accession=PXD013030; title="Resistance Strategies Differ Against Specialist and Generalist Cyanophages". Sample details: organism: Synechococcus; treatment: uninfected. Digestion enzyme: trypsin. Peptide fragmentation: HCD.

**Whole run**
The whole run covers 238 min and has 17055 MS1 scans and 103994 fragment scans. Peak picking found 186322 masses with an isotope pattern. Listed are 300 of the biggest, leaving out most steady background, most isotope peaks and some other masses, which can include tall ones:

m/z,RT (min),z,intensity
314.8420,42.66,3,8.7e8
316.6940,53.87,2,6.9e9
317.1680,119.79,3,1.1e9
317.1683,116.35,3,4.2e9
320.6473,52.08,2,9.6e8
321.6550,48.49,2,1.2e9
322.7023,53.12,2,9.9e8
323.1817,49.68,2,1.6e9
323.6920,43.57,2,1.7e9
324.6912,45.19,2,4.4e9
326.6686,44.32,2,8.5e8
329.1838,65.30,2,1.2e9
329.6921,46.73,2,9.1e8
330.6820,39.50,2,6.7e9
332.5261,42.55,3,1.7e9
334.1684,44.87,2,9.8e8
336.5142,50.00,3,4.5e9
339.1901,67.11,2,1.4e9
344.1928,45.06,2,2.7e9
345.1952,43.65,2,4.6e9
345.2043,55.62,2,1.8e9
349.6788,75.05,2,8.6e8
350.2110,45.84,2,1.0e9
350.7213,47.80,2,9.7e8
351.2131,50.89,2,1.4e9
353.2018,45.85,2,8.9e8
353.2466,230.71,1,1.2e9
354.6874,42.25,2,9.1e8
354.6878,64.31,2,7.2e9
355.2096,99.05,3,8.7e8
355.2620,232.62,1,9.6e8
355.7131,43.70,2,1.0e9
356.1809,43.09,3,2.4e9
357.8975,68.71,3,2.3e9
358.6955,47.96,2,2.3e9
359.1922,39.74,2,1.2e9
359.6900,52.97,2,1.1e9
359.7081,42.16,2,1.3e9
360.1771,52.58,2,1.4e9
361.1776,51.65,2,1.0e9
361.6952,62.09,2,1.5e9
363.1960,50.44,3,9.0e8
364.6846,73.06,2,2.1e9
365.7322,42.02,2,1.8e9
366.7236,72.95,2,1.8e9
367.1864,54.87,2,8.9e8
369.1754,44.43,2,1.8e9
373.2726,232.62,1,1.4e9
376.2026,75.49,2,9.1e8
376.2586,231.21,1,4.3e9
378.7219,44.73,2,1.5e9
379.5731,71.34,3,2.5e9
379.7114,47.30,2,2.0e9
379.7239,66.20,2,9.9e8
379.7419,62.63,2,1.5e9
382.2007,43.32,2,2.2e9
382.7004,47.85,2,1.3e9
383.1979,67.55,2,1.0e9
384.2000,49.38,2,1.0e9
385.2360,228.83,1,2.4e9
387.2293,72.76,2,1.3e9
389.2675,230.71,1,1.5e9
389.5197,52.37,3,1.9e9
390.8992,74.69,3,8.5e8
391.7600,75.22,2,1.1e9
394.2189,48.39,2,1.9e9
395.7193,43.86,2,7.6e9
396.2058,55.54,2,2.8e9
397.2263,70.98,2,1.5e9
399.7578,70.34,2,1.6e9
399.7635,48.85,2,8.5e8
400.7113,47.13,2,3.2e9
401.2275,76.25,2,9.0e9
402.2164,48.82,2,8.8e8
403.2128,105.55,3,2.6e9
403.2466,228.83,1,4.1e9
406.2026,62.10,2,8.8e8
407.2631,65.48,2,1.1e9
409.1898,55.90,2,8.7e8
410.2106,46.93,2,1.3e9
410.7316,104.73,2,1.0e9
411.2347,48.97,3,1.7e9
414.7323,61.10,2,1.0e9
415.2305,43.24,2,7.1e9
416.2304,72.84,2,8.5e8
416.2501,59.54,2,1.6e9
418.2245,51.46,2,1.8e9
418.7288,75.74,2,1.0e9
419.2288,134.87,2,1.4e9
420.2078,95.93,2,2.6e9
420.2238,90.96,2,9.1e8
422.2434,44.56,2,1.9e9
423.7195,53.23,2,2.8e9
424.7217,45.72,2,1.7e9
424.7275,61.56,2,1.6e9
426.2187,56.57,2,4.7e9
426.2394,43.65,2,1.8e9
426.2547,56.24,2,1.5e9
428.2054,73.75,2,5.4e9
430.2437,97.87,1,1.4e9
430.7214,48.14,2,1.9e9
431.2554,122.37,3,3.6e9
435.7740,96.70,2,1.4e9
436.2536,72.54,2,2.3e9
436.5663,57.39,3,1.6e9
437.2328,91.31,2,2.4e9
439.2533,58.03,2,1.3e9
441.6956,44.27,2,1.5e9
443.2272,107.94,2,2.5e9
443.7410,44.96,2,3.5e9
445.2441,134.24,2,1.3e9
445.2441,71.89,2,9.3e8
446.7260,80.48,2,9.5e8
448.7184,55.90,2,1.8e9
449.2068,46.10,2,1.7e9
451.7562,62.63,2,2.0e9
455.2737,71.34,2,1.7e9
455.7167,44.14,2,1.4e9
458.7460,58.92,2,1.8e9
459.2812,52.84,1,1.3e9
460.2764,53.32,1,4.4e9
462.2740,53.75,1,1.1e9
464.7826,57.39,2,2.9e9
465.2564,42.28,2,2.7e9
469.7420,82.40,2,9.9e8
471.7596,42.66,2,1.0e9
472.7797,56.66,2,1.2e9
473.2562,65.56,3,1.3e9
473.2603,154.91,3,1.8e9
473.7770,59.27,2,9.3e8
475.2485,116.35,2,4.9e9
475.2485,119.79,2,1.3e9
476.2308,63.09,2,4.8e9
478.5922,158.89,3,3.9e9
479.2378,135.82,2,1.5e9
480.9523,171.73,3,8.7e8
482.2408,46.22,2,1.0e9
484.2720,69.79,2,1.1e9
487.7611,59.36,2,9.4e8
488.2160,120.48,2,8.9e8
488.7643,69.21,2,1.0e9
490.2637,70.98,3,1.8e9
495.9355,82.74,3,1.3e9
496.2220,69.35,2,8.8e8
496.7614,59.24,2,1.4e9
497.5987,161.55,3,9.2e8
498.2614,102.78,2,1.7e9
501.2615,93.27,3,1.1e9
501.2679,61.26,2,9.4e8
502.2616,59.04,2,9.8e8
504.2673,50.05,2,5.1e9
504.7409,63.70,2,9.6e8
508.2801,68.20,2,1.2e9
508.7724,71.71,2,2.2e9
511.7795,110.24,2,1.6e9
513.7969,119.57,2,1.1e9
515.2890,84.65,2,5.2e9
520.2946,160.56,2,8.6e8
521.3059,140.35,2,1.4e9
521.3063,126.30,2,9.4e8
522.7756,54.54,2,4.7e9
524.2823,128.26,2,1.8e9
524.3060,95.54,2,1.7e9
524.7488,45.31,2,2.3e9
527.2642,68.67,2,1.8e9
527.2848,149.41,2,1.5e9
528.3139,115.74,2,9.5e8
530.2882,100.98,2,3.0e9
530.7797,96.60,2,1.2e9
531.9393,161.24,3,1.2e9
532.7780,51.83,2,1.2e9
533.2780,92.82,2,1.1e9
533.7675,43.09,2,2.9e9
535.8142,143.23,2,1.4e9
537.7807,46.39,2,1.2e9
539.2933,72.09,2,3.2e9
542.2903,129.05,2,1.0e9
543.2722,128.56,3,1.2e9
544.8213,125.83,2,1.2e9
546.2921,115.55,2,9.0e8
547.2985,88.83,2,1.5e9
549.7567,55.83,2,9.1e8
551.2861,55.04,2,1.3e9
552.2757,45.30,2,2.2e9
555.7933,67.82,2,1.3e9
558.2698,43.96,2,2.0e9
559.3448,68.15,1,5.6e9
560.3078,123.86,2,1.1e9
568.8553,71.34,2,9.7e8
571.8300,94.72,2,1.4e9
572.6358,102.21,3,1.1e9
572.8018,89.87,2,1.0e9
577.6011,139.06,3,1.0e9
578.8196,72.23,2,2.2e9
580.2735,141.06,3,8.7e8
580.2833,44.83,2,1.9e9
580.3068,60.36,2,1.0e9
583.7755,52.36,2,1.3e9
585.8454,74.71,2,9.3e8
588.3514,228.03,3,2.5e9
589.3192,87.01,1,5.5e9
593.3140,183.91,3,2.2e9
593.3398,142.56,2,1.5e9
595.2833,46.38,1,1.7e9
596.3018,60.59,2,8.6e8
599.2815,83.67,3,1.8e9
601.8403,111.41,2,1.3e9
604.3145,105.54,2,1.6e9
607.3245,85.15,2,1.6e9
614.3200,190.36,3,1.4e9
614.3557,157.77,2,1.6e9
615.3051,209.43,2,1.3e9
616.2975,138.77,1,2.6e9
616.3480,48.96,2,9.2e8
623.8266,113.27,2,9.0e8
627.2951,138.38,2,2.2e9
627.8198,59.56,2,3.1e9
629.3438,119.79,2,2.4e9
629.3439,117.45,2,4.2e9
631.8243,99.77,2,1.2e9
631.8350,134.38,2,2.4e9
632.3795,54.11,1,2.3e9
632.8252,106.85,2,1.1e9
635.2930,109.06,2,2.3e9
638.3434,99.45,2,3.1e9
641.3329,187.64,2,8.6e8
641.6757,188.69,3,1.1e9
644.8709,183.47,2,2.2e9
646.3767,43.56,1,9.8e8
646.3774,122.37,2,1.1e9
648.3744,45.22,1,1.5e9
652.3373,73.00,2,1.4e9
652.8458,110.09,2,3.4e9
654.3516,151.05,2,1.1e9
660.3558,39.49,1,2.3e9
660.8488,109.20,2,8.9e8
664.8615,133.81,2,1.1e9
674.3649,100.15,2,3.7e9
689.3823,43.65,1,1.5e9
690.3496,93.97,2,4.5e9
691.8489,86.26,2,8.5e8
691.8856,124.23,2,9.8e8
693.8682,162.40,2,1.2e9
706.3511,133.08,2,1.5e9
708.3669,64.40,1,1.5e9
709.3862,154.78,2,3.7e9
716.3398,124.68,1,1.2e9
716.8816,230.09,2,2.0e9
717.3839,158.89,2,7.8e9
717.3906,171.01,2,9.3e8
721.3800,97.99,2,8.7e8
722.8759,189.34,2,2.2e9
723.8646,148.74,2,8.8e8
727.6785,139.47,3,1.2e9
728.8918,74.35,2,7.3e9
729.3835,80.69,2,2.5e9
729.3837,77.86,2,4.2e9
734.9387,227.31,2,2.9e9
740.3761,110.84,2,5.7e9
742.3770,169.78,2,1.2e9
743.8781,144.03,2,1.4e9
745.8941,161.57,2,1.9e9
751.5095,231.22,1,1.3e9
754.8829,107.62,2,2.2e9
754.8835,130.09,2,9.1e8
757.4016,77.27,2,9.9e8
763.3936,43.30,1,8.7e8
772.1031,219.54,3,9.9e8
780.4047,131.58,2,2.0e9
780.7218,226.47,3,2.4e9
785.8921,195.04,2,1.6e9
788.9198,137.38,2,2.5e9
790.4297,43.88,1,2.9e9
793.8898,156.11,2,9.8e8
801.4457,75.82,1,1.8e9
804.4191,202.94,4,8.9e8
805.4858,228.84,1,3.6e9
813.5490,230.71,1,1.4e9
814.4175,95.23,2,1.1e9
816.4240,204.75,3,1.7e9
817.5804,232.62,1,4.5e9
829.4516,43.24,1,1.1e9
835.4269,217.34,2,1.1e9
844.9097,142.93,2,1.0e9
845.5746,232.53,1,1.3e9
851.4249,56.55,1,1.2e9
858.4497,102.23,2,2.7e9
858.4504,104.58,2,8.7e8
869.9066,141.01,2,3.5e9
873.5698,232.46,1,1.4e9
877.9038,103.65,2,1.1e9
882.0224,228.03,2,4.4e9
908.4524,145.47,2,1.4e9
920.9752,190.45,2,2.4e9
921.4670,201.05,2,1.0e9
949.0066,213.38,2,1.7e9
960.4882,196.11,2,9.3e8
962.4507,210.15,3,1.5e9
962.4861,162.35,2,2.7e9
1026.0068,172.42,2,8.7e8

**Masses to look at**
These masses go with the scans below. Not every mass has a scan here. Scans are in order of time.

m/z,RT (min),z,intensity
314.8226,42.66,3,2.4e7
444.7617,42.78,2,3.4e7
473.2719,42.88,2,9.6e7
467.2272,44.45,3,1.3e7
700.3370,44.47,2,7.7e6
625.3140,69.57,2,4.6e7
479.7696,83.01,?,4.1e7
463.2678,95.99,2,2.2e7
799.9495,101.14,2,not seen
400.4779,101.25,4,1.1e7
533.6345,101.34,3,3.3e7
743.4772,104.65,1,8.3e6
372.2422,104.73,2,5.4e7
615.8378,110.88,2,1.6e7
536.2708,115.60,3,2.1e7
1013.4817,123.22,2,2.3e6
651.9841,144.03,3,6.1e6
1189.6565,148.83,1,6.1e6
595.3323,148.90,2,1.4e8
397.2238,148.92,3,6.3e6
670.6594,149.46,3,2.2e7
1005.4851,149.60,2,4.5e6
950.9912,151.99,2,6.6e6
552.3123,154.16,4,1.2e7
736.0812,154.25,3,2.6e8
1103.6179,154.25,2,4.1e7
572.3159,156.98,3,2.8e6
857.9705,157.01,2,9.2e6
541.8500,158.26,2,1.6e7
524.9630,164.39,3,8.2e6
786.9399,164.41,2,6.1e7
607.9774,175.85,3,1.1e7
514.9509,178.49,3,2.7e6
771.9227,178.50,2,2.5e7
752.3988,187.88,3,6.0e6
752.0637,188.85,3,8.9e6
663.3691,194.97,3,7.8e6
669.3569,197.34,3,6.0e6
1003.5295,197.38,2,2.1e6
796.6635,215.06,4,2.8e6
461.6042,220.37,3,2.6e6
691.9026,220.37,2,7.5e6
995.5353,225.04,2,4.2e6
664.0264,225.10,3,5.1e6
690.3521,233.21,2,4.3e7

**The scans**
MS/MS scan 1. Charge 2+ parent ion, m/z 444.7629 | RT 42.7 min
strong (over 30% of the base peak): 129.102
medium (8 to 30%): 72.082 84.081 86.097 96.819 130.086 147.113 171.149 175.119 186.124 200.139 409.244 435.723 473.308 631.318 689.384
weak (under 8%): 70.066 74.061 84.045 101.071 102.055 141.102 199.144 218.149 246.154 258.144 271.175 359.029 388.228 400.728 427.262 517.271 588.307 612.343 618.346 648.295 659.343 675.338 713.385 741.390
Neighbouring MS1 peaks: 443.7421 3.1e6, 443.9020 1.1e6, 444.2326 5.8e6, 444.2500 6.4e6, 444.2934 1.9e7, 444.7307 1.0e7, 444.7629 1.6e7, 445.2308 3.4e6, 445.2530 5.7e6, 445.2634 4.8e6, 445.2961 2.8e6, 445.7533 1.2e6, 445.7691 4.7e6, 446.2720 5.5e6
Best candidate: AKASLEAAK
Reliability: high
Peaks accounted for:
84.045 imm(E-18)
84.081 imm(K-17)
86.097 imm(L/I)
102.055 imm(E)
129.102 y1-18
130.086 y1-17
147.113 y1
200.139 b2
218.149 y2
271.175 b3
400.728 y8-17^2
409.244 y8^2
618.346 y6
689.384 y7

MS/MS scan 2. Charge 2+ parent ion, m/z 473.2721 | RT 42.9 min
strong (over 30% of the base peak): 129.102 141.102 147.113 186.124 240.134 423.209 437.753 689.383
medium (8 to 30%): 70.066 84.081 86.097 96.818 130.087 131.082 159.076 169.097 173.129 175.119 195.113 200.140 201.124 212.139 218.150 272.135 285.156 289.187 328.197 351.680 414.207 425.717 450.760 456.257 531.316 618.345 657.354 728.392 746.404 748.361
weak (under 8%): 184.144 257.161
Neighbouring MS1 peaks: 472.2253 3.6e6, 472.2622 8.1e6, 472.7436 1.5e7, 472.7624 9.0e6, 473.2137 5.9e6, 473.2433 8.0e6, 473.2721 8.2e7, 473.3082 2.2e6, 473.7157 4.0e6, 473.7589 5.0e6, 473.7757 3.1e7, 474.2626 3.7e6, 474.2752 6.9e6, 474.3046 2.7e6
Best candidate: AK[Carbamidomethyl]ASLEAAK
Reliability: low
Could also be: [Carbamidomethyl]-AKASLEAAK - very low
Peaks accounted for (best match):
84.081 imm(K-17)
86.097 imm(L/I)
129.102 y1-18
130.087 y1-17
131.082 int AS-28
147.113 y1
159.076 int AS
200.140 y2-18
201.124 y2-17
218.150 y2
240.134 b2-17
257.161 b2
289.187 y3
328.197 b3
437.753 y8^2
531.316 y5
618.345 y6
657.354 b6
689.383 y7
728.392 b7

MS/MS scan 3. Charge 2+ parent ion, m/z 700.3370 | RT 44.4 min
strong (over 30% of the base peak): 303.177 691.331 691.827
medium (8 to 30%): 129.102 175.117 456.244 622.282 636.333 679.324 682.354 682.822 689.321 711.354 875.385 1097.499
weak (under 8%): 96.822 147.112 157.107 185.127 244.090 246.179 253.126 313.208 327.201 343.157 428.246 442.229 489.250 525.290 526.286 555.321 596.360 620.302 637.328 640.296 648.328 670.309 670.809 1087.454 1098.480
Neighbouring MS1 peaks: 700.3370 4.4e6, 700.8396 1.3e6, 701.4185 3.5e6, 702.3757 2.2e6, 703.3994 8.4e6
Best candidate: RRPDADAEADAGR
Reliability: high
Peaks accounted for:
157.107 y1-18
175.117 y1
244.090 int DAG
303.177 y3
313.208 b2
489.250 y5
525.290 b4
622.282 y12^2
689.321 y7
691.331 prec-18^2
691.827 prec-17^2
711.354 b6
875.385 y9
1087.454 y11
1097.499 b10

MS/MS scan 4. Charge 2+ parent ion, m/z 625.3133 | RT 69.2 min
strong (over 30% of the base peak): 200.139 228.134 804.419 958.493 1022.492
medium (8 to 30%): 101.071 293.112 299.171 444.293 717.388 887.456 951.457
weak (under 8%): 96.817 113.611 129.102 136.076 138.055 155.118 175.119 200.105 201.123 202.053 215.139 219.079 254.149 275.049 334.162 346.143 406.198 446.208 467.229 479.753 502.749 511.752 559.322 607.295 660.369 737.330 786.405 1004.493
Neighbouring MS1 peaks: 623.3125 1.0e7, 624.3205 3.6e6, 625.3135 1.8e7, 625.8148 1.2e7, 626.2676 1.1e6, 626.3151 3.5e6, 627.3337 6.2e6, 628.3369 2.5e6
Best candidate: unidentified

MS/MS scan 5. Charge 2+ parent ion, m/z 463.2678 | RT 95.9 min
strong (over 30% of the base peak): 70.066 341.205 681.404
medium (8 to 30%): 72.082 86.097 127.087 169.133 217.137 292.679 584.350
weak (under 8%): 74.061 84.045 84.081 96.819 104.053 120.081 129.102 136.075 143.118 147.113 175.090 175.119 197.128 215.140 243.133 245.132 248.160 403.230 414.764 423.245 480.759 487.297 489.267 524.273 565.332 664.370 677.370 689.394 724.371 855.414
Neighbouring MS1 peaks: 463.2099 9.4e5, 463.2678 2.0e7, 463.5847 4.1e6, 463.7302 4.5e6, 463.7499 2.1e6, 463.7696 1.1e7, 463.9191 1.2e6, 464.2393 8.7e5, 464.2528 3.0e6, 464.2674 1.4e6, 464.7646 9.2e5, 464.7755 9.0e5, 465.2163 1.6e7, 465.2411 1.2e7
Best candidate: LMPPAQLR
Reliability: high
Peaks accounted for:
70.066 imm(P)
84.045 imm(Q-17)
86.097 imm(L/I)
104.053 imm(M)
175.119 y1
217.137 a2
245.132 b2
292.679 y5^2
341.205 y6^2
487.297 y4
584.350 y5
681.404 y6

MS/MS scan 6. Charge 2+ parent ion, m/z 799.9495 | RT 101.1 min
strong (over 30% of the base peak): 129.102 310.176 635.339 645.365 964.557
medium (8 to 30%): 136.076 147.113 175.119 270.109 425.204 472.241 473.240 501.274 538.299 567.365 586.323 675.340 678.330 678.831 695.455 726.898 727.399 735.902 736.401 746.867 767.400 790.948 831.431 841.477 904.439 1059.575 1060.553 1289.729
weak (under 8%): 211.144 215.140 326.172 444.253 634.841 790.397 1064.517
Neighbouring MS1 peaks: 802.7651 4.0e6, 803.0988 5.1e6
Best candidate: RLSPIKPGDPIDYK
Reliability: fairly high
Peaks accounted for:
129.102 y1-18
136.076 imm(Y)
147.113 y1
211.144 int PI
270.109 int PGD
310.176 y2
326.172 int DPI
425.204 y3
567.365 b5
635.339 y5
645.365 b12^2
695.455 b6
726.898 b13^2
727.399 b13^2+i
790.948 prec-18^2
904.439 y8
964.557 b9
1289.729 b12

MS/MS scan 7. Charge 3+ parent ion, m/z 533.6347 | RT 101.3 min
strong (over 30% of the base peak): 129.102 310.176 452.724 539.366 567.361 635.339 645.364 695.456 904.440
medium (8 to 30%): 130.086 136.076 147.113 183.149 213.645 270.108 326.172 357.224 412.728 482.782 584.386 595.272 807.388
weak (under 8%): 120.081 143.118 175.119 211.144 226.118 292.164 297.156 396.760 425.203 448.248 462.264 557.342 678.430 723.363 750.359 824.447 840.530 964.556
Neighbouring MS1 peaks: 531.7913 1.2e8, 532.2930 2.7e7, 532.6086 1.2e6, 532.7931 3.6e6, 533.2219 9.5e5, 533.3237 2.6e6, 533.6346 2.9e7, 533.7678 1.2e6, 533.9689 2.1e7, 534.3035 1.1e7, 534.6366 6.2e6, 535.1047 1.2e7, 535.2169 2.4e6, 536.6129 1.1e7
Same neutral mass as scan 6, in a different charge state and at about the same time. The peaks in common include scan 6's b6, b9, b12^2, y1, y2, y3, y5 and y8.
Best candidate: RLSPIKPGDPIDYK
Reliability: high
Peaks accounted for:
129.102 y1-18
130.086 y1-17
136.076 imm(Y)
147.113 y1
183.149 int PI-28
211.144 int PI
270.108 int PGD
292.164 y2-18
310.176 y2
326.172 int DPI
357.224 b3
396.760 b7^2
425.203 y3
452.724 y8^2
482.782 b9^2
539.366 a5
567.361 b5
595.272 int PGDPID
635.339 y5
645.364 b12^2
678.430 b6-17
695.456 b6
750.359 y6
807.388 y7
904.440 y8
964.556 b9

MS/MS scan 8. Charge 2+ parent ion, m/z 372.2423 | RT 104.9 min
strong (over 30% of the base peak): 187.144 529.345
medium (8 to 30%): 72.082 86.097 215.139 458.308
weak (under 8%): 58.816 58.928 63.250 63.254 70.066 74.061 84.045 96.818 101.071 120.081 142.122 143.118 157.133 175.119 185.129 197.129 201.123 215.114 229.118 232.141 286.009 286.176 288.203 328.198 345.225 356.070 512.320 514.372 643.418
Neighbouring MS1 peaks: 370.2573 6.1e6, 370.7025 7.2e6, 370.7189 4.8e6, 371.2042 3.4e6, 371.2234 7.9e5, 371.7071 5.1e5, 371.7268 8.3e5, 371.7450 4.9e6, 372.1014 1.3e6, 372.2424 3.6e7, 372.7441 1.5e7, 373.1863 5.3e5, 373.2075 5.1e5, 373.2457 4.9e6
Best candidate: TIALLGR
Reliability: high
Peaks accounted for:
74.061 a1
86.097 imm(L/I)
157.133 int IA-28
175.119 y1
185.129 int IA
187.144 a2
197.129 b2-18
215.114 y2-17
215.139 b2
232.141 y2
286.176 b3
328.198 y3-17
345.225 y3
458.308 y4
512.320 y5-17
529.345 y5

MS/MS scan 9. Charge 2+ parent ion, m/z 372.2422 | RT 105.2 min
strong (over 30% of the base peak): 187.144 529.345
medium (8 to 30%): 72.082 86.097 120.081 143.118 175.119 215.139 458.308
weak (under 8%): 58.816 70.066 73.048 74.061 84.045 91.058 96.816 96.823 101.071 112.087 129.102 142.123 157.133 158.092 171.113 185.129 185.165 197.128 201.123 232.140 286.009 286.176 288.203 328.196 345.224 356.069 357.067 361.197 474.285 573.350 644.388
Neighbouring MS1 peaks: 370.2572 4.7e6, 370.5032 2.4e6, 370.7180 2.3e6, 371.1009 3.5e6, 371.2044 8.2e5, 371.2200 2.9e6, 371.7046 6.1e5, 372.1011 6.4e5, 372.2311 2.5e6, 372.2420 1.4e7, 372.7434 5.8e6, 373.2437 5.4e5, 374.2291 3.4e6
Same precursor as scan 8 and at about the same time. Shared peaks include scan 8's b2, b3, y1, y2, y3, y4 and y5.
Best candidate: TIALLGR
Reliability: high
Peaks accounted for:
74.061 a1
86.097 imm(L/I)
112.087 imm(R-17)
143.118 int LG-28
157.133 int IA-28
158.092 y1-17
171.113 int LG
175.119 y1
185.129 int IA
187.144 a2
197.128 b2-18
215.139 b2
232.140 y2
286.176 b3
328.196 y3-17
345.224 y3
458.308 y4
529.345 y5

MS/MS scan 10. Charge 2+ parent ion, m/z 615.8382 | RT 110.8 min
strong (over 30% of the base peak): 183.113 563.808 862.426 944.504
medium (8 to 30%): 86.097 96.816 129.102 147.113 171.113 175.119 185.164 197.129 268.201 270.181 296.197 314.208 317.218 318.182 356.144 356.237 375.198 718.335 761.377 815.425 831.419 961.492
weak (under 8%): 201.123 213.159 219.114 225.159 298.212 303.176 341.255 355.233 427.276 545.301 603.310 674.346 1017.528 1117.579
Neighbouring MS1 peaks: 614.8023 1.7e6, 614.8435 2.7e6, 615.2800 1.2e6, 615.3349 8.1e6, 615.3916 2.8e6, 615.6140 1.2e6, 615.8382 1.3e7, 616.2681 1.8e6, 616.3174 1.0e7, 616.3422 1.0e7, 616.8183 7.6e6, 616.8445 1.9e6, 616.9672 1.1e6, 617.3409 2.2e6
Best candidate: LGVVTSELEQR
Reliability: high
Peaks accounted for:
86.097 imm(L/I)
171.113 b2
175.119 y1
270.181 b3
303.176 y2
545.301 y4
674.346 y5
761.377 y6
862.426 y7
961.492 y8
1117.579 y10

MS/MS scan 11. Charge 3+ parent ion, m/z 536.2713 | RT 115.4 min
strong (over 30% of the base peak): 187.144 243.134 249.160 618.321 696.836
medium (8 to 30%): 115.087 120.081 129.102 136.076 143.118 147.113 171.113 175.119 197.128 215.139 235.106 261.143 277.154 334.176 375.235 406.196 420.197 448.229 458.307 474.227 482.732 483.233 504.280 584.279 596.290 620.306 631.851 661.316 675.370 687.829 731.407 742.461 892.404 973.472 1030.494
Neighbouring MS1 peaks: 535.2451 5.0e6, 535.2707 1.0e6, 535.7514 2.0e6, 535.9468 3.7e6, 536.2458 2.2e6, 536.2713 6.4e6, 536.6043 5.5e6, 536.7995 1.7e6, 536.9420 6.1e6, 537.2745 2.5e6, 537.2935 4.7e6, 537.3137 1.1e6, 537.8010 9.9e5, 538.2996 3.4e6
Best candidate: TIAPGHGPAIEDSWR
Reliability: high
Peaks accounted for:
175.119 y1
187.144 a2
197.128 b2-18
215.139 b2
243.134 int IE
448.229 y3
584.279 y10^2
661.316 y12^2
687.829 y13-18^2
696.836 y13^2
973.472 y8
1030.494 y9

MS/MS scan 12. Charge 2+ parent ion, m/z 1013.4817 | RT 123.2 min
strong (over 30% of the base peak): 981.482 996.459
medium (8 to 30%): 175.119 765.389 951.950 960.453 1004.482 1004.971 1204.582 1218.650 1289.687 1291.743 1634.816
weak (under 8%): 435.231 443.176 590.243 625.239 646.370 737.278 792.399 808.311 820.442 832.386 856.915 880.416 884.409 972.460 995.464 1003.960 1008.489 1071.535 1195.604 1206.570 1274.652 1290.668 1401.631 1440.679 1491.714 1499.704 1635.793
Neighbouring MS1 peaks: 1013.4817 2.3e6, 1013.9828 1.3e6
Best candidate: SPEEFM[Oxidation]APLKDTASAPYR
Reliability: high
Peaks accounted for:
175.119 y1
435.231 y3
443.176 b4
590.243 b5
737.278 b6
765.389 y7
792.399 y14^2
808.311 b7
856.915 y15^2
880.416 y8
981.482 prec-64^2
1004.482 prec-18^2
1004.971 prec-17^2
1218.650 y11
1289.687 y12

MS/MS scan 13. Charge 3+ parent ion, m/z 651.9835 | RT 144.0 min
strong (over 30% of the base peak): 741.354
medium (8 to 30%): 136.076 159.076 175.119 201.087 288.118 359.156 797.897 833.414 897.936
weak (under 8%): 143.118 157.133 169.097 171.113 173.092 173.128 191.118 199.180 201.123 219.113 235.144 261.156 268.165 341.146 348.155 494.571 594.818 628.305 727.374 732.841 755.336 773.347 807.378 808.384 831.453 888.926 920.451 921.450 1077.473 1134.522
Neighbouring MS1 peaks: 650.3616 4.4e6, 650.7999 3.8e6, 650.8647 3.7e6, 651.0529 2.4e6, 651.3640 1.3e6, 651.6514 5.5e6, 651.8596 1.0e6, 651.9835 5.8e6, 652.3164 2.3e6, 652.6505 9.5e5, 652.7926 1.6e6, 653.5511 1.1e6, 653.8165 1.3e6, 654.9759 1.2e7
Best candidate: SAEAIPEQERDYFLER via the M+1 peak
Reliability: fairly high
Peaks accounted for:
136.076 imm(Y)
159.076 b2
173.092 int AE-28
175.119 y1
201.087 int AE
288.118 b3
341.146 b4-18
359.156 b4
628.305 y9^2
727.374 y5
732.841 y11-17^2
741.354 y11^2
755.336 int PEQERD
797.897 y12^2
808.384 b8-18
833.414 y13^2
888.926 y14-18^2
897.936 y14^2

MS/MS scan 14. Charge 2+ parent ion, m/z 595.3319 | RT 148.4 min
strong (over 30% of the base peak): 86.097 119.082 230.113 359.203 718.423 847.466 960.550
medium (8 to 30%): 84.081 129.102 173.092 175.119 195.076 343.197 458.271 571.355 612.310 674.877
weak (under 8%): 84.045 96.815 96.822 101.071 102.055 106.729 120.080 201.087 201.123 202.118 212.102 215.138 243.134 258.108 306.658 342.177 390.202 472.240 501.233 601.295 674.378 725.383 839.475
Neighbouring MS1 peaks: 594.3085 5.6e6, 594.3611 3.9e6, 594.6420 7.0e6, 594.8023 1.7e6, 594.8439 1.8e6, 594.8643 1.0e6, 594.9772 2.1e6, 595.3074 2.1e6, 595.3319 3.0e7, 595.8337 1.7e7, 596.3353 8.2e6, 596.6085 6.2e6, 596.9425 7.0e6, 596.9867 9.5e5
Best candidate: TQLEFIVPSR
Reliability: high
Peaks accounted for:
84.045 imm(E-18)
86.097 imm(L/I)
101.071 imm(Q)
102.055 imm(E)
120.080 imm(F)
175.119 y1
202.118 a2
212.102 b2-18
215.138 int LE-28
230.113 b2
243.134 int LE
342.177 y3-17
343.197 b3
359.203 y3
390.202 int LEF
458.271 y4
472.240 b4
571.355 y5
601.295 b5-18
718.423 y6
847.466 y7
960.550 y8

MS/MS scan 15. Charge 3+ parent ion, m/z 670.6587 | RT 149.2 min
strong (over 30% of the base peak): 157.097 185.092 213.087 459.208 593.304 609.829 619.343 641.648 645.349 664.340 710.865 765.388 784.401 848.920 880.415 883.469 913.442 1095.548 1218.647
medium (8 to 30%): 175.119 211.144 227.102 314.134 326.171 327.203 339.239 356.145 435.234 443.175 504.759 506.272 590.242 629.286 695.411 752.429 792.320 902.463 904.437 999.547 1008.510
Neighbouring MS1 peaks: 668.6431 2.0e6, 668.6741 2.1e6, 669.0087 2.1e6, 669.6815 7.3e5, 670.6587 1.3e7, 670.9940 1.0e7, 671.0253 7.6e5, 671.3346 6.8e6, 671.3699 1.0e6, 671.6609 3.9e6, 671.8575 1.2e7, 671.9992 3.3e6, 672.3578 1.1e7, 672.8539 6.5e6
Against scan 12, this peptide measures about 15.99 Da lighter. Recurring here: that scan's b4, b5, y1, y3, y7, y8 and y11. Moved by the same mass, divided by the ion's charge: that scan's b7 to 792.320, y14^2 to 784.401, y15^2 to 848.920.
Best candidate: SPEEFMAPLKDTASAPYR
Reliability: high
Peaks accounted for:
157.097 a2
175.119 y1
185.092 b2
211.144 int PL
227.102 int PE
314.134 b3
339.239 int PLK
356.145 int PEE
435.234 y3
443.175 b4
504.759 y9^2
506.272 y4
590.242 b5
593.304 y5
609.829 y11^2
641.648 y17^3
645.349 y12^2
664.340 y6
710.865 y13^2
765.388 y7
784.401 y14^2
792.320 b7
848.920 y15^2
880.415 y8
904.437 y16-18^2
913.442 y16^2
1008.510 y9
1218.647 y11

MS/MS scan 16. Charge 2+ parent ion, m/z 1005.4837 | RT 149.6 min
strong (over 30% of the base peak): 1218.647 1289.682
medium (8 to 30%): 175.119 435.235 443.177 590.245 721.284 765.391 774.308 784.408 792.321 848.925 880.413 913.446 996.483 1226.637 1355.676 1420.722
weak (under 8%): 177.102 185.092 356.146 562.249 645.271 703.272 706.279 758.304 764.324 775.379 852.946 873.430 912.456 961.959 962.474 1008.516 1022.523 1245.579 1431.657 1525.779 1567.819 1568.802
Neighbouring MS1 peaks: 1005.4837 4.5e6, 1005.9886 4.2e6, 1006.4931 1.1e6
The same neutral mass as scan 15, at another charge and at about the same time. Shared peaks include that scan's y3, y7, y8, y9, y11, y14^2, y15^2 and y16^2.
Best candidate: SPEEFMAPLKDTASAPYR
Reliability: high
Peaks accounted for:
175.119 y1
185.092 b2
356.146 int PEE
435.235 y3
443.177 b4
562.249 a5
590.245 b5
703.272 b6-18
721.284 b6
764.324 a7
765.391 y7
774.308 b7-18
784.408 y14^2
792.321 b7
848.925 y15^2
880.413 y8
913.446 y16^2
961.959 y17^2
996.483 prec-18^2
1008.516 y9
1218.647 y11
1245.579 b11
1289.682 y12
1420.722 y13

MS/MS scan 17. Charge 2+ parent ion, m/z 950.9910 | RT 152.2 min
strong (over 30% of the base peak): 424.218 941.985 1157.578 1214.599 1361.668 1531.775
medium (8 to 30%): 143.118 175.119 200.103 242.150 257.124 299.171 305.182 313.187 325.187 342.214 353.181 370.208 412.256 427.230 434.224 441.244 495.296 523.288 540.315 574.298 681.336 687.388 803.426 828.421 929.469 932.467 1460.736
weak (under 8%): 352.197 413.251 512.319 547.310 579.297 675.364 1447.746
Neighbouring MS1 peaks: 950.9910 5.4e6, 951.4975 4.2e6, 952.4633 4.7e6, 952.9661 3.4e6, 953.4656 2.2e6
Best candidate: QAGIAVFGPGAEGAQLEASK
Reliability: high
Peaks accounted for:
200.103 b2
242.150 int QL
257.124 b3
305.182 y3
313.187 int AQL
342.214 a4
352.197 b4-18
353.181 b4-17
370.208 b4
413.251 a5
424.218 b5-17
434.224 y4
441.244 b5
512.319 a6
523.288 b6-17
540.315 b6
547.310 y5
579.297 y12^2
675.364 y6
681.336 y14^2
687.388 b7
803.426 y8
932.467 y9
941.985 prec-18^2
1157.578 y12
1214.599 y13
1361.668 y14
1460.736 y15
1531.775 y16

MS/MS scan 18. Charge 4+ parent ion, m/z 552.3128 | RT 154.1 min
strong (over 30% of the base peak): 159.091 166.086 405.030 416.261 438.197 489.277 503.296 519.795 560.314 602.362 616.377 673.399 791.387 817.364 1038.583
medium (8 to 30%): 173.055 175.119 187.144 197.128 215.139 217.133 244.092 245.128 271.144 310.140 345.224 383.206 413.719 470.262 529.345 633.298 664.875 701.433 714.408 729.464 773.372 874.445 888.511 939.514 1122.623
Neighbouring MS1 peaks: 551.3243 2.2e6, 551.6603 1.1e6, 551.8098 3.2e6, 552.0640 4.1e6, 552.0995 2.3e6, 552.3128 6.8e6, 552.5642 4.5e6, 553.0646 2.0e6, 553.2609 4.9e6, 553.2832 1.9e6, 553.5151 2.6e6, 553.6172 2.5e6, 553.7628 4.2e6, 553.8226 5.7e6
Best candidate: DGAASVLIRPAAPGTGVIAGGSIR
Reliability: fairly high
Peaks accounted for:
173.055 b2
175.119 y1
244.092 b3
489.277 y5
560.314 y6
602.362 y19^3
673.399 y7
1122.623 b12

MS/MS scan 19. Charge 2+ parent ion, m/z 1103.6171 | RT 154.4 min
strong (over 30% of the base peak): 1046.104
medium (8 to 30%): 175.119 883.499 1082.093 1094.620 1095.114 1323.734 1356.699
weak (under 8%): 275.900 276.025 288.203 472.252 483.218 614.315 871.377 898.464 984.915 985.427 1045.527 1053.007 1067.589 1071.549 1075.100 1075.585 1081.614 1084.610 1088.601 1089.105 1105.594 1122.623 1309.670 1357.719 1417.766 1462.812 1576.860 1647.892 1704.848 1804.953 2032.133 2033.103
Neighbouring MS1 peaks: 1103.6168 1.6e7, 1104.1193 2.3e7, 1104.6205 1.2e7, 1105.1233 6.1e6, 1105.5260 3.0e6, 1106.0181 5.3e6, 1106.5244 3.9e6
Best candidate: DGAASVLIRPAAPGTGVIAGGSIR
Reliability: fairly high
Peaks accounted for:
175.119 y1
288.203 y2
472.252 y5-17
483.218 b6-18
614.315 b7
883.499 b9
1046.104 y23^2
1067.589 y12-17
1084.610 y12
1094.620 prec-18^2
1095.114 prec-17^2
1105.594 b12-17
1122.623 b12
1323.734 y15
1462.812 y16-17
2032.133 b23

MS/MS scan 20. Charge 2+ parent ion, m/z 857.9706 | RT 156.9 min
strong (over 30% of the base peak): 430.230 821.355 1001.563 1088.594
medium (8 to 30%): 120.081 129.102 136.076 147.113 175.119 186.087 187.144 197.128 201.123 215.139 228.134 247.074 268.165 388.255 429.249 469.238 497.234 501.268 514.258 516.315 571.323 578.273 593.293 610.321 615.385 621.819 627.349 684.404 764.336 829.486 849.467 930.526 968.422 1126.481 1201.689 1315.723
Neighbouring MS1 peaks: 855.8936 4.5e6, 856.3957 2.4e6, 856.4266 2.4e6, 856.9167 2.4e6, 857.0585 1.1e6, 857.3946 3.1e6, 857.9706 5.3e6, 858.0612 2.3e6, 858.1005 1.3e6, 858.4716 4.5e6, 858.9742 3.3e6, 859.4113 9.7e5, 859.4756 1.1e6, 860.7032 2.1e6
Best candidate: LTANNLSATDVVQQLK
Reliability: high
Peaks accounted for:
129.102 y1-18
147.113 y1
186.087 int AN
187.144 a2
197.128 b2-18
201.123 int LS
215.139 b2
228.134 int NL
268.165 b3-18
388.255 y3
497.234 b5-17
514.258 b5
516.315 y4
610.321 b6-17
615.385 y5
627.349 b6
829.486 y7
849.467 prec-17^2
930.526 y8
1001.563 y9
1088.594 y10
1201.689 y11
1315.723 y12

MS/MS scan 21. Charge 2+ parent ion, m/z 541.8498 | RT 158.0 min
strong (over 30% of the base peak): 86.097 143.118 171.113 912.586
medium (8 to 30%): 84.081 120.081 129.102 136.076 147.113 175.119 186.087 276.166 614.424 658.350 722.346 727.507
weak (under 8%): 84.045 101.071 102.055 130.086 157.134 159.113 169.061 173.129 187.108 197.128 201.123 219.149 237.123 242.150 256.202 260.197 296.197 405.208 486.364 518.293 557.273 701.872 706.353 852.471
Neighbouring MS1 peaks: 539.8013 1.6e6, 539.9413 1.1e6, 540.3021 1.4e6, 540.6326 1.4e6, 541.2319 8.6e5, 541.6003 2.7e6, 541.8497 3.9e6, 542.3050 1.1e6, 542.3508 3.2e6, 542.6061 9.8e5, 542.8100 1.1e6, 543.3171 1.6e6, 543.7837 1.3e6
Best candidate: AVGQLQLLIK
Reliability: high
Peaks accounted for:
84.045 imm(Q-17)
84.081 imm(K-17)
86.097 imm(L/I)
101.071 imm(Q)
129.102 y1-18
130.086 y1-17
143.118 a2
147.113 y1
171.113 b2
186.087 int GQ
242.150 int QL
260.197 y2
486.364 y4
614.424 y5
727.507 y6
912.586 y8

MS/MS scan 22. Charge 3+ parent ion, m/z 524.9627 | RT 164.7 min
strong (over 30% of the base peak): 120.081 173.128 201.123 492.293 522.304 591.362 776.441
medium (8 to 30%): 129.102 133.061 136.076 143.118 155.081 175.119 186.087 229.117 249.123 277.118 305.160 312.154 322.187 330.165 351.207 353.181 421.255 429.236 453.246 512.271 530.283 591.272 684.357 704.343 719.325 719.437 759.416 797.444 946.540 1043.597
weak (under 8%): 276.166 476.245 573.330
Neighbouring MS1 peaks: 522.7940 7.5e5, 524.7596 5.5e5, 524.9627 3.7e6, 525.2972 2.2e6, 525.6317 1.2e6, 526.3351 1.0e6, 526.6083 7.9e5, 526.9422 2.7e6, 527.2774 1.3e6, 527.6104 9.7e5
Best candidate: TVEVTPGIGQVAVFR
Reliability: high
Peaks accounted for:
120.081 imm(F)
155.081 int PG
173.128 a2
175.119 y1
186.087 int GQ
201.123 b2
229.117 int VE
305.160 y2-17
312.154 b3-18
322.187 y2
330.165 b3
421.255 y3
429.236 b4
453.246 int PGIGQ
492.293 y4
512.271 b5-18
522.304 y10^2
530.283 b5
591.362 y5
684.357 b7
759.416 y7-17
776.441 y7
797.444 b8
946.540 y9
1043.597 y10

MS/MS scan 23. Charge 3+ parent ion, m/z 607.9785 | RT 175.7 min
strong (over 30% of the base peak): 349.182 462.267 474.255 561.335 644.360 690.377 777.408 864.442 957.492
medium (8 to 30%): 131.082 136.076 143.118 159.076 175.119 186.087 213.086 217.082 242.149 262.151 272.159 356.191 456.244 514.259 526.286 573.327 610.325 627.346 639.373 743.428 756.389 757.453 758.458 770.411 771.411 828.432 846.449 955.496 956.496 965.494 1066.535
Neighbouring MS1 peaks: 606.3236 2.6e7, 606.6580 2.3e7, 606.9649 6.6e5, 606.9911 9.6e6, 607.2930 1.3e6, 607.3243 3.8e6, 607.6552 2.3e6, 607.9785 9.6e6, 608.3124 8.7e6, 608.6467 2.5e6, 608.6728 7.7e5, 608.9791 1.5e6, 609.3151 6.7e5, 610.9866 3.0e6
Best candidate: SAIQNIETTSSEVLSSR
Reliability: high
Peaks accounted for:
131.082 a2
159.076 b2
175.119 y1
217.082 int SE
242.149 int IQ
262.151 y2
272.159 b3
349.182 y3
356.191 int IQN
462.267 y4
514.259 b5
561.335 y5
610.325 b6-17
627.346 b6
690.377 y6
756.389 b7
777.408 y7
864.442 y8
965.494 y9
1066.535 y10

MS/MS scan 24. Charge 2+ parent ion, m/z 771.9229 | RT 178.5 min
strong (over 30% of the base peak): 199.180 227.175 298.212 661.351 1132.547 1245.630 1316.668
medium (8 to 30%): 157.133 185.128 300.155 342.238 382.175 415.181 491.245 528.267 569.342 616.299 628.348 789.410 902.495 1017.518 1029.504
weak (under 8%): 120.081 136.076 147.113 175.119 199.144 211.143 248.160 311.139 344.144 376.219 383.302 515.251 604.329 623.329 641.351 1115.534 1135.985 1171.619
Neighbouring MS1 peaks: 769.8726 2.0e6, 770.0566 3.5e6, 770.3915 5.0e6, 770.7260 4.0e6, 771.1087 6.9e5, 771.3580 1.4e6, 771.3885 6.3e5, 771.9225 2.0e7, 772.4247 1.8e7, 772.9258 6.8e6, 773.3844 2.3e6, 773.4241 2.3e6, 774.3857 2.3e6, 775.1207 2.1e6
Best candidate: LIALDDLQGLDQTK
Reliability: high
Peaks accounted for:
147.113 y1
157.133 int IA-28
185.128 int IA
199.180 a2
227.175 b2
248.160 y2
298.212 b3
300.155 int ALD
344.144 int LDD
376.219 y3
415.181 int ALDD
491.245 y4
604.329 y5
641.351 b6
661.351 y6
789.410 y7
902.495 y8
1017.518 y9
1132.547 y10
1245.630 y11
1316.668 y12

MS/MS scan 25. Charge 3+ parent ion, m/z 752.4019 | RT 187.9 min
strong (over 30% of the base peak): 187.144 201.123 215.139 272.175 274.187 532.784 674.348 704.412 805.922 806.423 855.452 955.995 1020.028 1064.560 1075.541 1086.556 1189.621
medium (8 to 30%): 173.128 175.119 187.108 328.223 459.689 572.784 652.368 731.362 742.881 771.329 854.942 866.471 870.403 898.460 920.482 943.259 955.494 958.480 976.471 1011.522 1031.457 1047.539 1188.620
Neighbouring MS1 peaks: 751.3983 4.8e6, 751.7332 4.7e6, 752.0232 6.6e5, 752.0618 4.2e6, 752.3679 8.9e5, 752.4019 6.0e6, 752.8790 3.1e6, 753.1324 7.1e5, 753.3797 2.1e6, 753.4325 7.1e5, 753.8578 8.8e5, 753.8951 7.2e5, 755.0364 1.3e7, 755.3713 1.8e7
Best candidate: TLLMSPAM[Oxidation]VAAAAVHGQVTDVR via the M+1 peak
Reliability: low
Peaks accounted for:
175.119 y1
187.144 a2
215.139 b2
274.187 y2
328.223 b3
806.423 y16^2
854.942 y17^2
898.460 y18^2
1011.522 y20-18^2

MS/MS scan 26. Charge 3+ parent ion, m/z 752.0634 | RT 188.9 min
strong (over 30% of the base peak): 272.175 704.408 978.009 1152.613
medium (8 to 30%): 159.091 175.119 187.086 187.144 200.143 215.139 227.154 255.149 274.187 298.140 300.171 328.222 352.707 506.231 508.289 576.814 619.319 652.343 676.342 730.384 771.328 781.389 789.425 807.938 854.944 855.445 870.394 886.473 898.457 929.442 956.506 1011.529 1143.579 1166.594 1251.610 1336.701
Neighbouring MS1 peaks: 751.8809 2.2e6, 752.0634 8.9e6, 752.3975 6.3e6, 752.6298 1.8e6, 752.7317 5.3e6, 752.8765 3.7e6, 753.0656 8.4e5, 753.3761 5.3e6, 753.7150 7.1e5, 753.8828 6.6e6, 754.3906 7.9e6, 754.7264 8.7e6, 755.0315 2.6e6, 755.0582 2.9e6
Best candidate: TLLMSPAM[Oxidation]VAAAAVHGQVTDVR
Reliability: fairly high
Peaks accounted for:
175.119 y1
187.144 a2
215.139 b2
274.187 y2
328.222 b3
576.814 y11^2
854.944 y17^2
855.445 y17^2+i
898.457 y18^2
1152.613 y11

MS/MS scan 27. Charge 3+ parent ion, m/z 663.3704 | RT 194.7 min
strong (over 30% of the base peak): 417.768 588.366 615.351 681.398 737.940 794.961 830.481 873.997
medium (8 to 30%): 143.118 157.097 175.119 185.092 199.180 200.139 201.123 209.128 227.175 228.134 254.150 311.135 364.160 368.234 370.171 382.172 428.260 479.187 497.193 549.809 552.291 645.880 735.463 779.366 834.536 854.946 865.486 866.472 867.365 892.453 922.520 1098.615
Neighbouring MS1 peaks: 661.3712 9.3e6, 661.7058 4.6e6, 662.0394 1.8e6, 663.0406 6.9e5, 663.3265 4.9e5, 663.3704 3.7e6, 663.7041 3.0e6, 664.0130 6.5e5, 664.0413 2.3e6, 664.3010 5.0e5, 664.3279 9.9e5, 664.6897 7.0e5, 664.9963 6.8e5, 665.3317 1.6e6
Best candidate: SGPSANIADIIDVPLPRPR
Reliability: high
Peaks accounted for:
157.097 int PS-28
175.119 y1
185.092 int PS
199.180 int II-28
200.139 int NI-28
227.175 int II
228.134 int NI
311.135 b4-18
368.234 y6^2
370.171 int PSAN
382.172 b5-18
417.768 y7^2
588.366 y10^2
615.351 y17^3
645.880 y11^2
681.398 y12^2
735.463 y6
737.940 y13^2
794.961 y14^2
830.481 y15^2
834.536 y7
865.486 y16-17^2
873.997 y16^2
922.520 y17^2

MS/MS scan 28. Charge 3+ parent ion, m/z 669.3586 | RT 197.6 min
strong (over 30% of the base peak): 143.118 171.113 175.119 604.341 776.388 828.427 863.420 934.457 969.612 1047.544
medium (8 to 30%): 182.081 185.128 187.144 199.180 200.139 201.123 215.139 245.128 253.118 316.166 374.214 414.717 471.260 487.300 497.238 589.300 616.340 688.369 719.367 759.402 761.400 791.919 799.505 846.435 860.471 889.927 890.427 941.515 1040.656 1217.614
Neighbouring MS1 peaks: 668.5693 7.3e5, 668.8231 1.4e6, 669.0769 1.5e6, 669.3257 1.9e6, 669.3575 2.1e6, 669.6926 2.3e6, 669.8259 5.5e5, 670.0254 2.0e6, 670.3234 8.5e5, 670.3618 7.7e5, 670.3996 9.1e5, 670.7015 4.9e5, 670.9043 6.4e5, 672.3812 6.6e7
Best candidate: VAM[Oxidation]SLAVASLLASGDSTLQR
Reliability: high
Peaks accounted for:
143.118 a2
171.113 b2
175.119 y1
185.128 int LA
187.144 int TL-28
201.123 int SL
215.139 int TL
589.300 b6
604.341 y5
688.369 b7
719.367 y6
759.402 b8
776.388 y7
828.427 b9-18
846.435 b9
863.420 y8
934.457 y9
941.515 b10-18
1047.544 y10

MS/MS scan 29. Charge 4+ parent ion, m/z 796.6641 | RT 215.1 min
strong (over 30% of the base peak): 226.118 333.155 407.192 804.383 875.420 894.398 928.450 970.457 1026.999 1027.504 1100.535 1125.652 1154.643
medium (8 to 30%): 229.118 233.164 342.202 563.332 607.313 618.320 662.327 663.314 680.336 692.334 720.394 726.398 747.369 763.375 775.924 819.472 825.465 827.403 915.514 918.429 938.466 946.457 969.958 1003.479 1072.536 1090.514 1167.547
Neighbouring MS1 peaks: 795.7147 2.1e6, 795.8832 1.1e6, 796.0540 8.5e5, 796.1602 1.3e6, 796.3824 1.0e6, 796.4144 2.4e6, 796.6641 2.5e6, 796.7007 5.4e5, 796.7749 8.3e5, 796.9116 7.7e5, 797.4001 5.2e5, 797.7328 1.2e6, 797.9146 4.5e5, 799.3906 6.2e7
Best candidate: unidentified

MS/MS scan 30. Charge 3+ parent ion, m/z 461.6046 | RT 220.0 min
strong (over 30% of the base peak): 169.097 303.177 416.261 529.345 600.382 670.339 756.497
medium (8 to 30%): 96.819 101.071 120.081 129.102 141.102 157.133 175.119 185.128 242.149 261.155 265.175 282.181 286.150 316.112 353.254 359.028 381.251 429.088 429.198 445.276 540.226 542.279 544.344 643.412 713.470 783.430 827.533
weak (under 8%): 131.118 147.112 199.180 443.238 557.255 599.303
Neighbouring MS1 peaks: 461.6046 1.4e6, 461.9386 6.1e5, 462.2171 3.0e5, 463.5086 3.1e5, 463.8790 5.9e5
Best candidate: LQLDEALALLQR
Reliability: high
Peaks accounted for:
101.071 imm(Q)
157.133 int AL-28
175.119 y1
185.128 int AL
242.149 b2
265.175 y4^2
286.150 y2-17
303.177 y2
316.112 int DEA
416.261 y3
429.198 int LDEA
529.345 y4
599.303 b5
600.382 y5
670.339 b6
713.470 y6
783.430 b7

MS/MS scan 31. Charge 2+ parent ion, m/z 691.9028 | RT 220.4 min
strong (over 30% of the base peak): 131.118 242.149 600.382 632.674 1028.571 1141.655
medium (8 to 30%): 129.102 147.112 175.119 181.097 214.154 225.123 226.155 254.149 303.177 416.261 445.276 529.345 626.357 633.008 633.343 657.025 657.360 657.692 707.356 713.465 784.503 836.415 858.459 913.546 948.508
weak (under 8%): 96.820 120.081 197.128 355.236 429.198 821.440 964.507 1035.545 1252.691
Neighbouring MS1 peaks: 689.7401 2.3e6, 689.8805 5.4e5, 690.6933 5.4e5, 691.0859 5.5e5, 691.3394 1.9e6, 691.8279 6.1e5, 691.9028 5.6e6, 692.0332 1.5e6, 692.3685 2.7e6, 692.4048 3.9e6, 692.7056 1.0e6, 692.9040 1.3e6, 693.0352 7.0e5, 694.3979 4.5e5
The same neutral mass as scan 30, in a different charge state and at about the same time. The peaks in common include that scan's b2, y1, y2, y3, y4, y5 and y6.
Best candidate: LQLDEALALLQR
Reliability: high
Peaks accounted for:
175.119 y1
214.154 a2
225.123 b2-17
242.149 b2
303.177 y2
355.236 b3
416.261 y3
429.198 int LDEA
529.345 y4
600.382 y5
626.357 y11-18^2
713.465 y6
784.503 y7
913.546 y8
1028.571 y9
1141.655 y10
1252.691 y11-17

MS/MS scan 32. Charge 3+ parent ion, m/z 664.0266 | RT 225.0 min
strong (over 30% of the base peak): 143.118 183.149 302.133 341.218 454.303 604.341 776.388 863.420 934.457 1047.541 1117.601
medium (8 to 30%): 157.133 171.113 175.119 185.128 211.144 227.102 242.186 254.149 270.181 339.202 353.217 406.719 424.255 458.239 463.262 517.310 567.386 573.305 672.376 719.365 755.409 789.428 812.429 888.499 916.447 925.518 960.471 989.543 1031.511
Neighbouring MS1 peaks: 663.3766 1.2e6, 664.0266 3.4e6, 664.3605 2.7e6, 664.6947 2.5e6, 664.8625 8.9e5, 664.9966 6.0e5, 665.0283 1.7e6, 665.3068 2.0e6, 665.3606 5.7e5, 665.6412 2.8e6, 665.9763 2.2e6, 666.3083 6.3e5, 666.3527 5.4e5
Compared with scan 28, the neutral mass is about 16.00 Da lighter. The peaks in common include that scan's b2, y1, y5, y6, y7, y8, y9 and y10. Moved by the same mass: scan 28's b6 to 573.305, b7 to 672.376.
Best candidate: VAMSLAVASLLASGDSTLQR
Reliability: high
Peaks accounted for:
143.118 a2
157.133 int LA-28
171.113 b2
175.119 y1
185.128 int LA
517.310 y4
573.305 b6
604.341 y5
672.376 b7
719.365 y6
776.388 y7
812.429 b9-18
863.420 y8
916.447 y9-18
925.518 b10-18
934.457 y9
1047.541 y10

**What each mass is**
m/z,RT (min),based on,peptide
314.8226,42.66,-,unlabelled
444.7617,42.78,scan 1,AKASLEAAK
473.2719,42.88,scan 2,AK[Carbamidomethyl]ASLEAAK (only a guess)
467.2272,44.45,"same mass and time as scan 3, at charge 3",RRPDADAEADAGR
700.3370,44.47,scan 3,RRPDADAEADAGR
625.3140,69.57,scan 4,unlabelled
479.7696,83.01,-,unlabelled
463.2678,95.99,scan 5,LMPPAQLR
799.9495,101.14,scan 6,RLSPIKPGDPIDYK
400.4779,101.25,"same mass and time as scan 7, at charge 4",RLSPIKPGDPIDYK
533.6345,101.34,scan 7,RLSPIKPGDPIDYK
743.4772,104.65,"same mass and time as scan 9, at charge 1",TIALLGR
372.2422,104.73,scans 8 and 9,TIALLGR
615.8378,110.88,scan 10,LGVVTSELEQR
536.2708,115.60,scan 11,TIAPGHGPAIEDSWR
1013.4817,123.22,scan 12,SPEEFM[Oxidation]APLKDTASAPYR
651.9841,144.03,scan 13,SAEAIPEQERDYFLER via the M+1 peak
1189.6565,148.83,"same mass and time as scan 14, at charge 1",TQLEFIVPSR
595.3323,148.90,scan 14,TQLEFIVPSR
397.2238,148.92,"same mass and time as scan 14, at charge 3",TQLEFIVPSR
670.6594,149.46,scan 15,SPEEFMAPLKDTASAPYR
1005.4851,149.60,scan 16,SPEEFMAPLKDTASAPYR
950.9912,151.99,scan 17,QAGIAVFGPGAEGAQLEASK
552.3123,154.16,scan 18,DGAASVLIRPAAPGTGVIAGGSIR
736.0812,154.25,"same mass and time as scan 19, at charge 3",DGAASVLIRPAAPGTGVIAGGSIR
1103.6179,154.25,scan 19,DGAASVLIRPAAPGTGVIAGGSIR
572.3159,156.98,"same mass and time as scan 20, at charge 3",LTANNLSATDVVQQLK
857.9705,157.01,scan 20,LTANNLSATDVVQQLK
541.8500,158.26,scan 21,AVGQLQLLIK
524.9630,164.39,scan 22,TVEVTPGIGQVAVFR
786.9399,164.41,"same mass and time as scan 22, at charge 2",TVEVTPGIGQVAVFR
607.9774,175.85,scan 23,SAIQNIETTSSEVLSSR
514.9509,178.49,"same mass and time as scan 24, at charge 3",LIALDDLQGLDQTK
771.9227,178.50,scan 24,LIALDDLQGLDQTK
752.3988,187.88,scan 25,TLLMSPAM[Oxidation]VAAAAVHGQVTDVR via the M+1 peak (uncertain)
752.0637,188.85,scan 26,TLLMSPAM[Oxidation]VAAAAVHGQVTDVR
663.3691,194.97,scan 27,SGPSANIADIIDVPLPRPR
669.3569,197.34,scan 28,VAM[Oxidation]SLAVASLLASGDSTLQR
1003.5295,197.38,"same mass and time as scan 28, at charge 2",VAM[Oxidation]SLAVASLLASGDSTLQR
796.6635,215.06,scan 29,unlabelled
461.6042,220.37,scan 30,LQLDEALALLQR
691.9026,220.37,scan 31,LQLDEALALLQR
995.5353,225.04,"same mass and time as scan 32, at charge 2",VAMSLAVASLLASGDSTLQR
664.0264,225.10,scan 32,VAMSLAVASLLASGDSTLQR
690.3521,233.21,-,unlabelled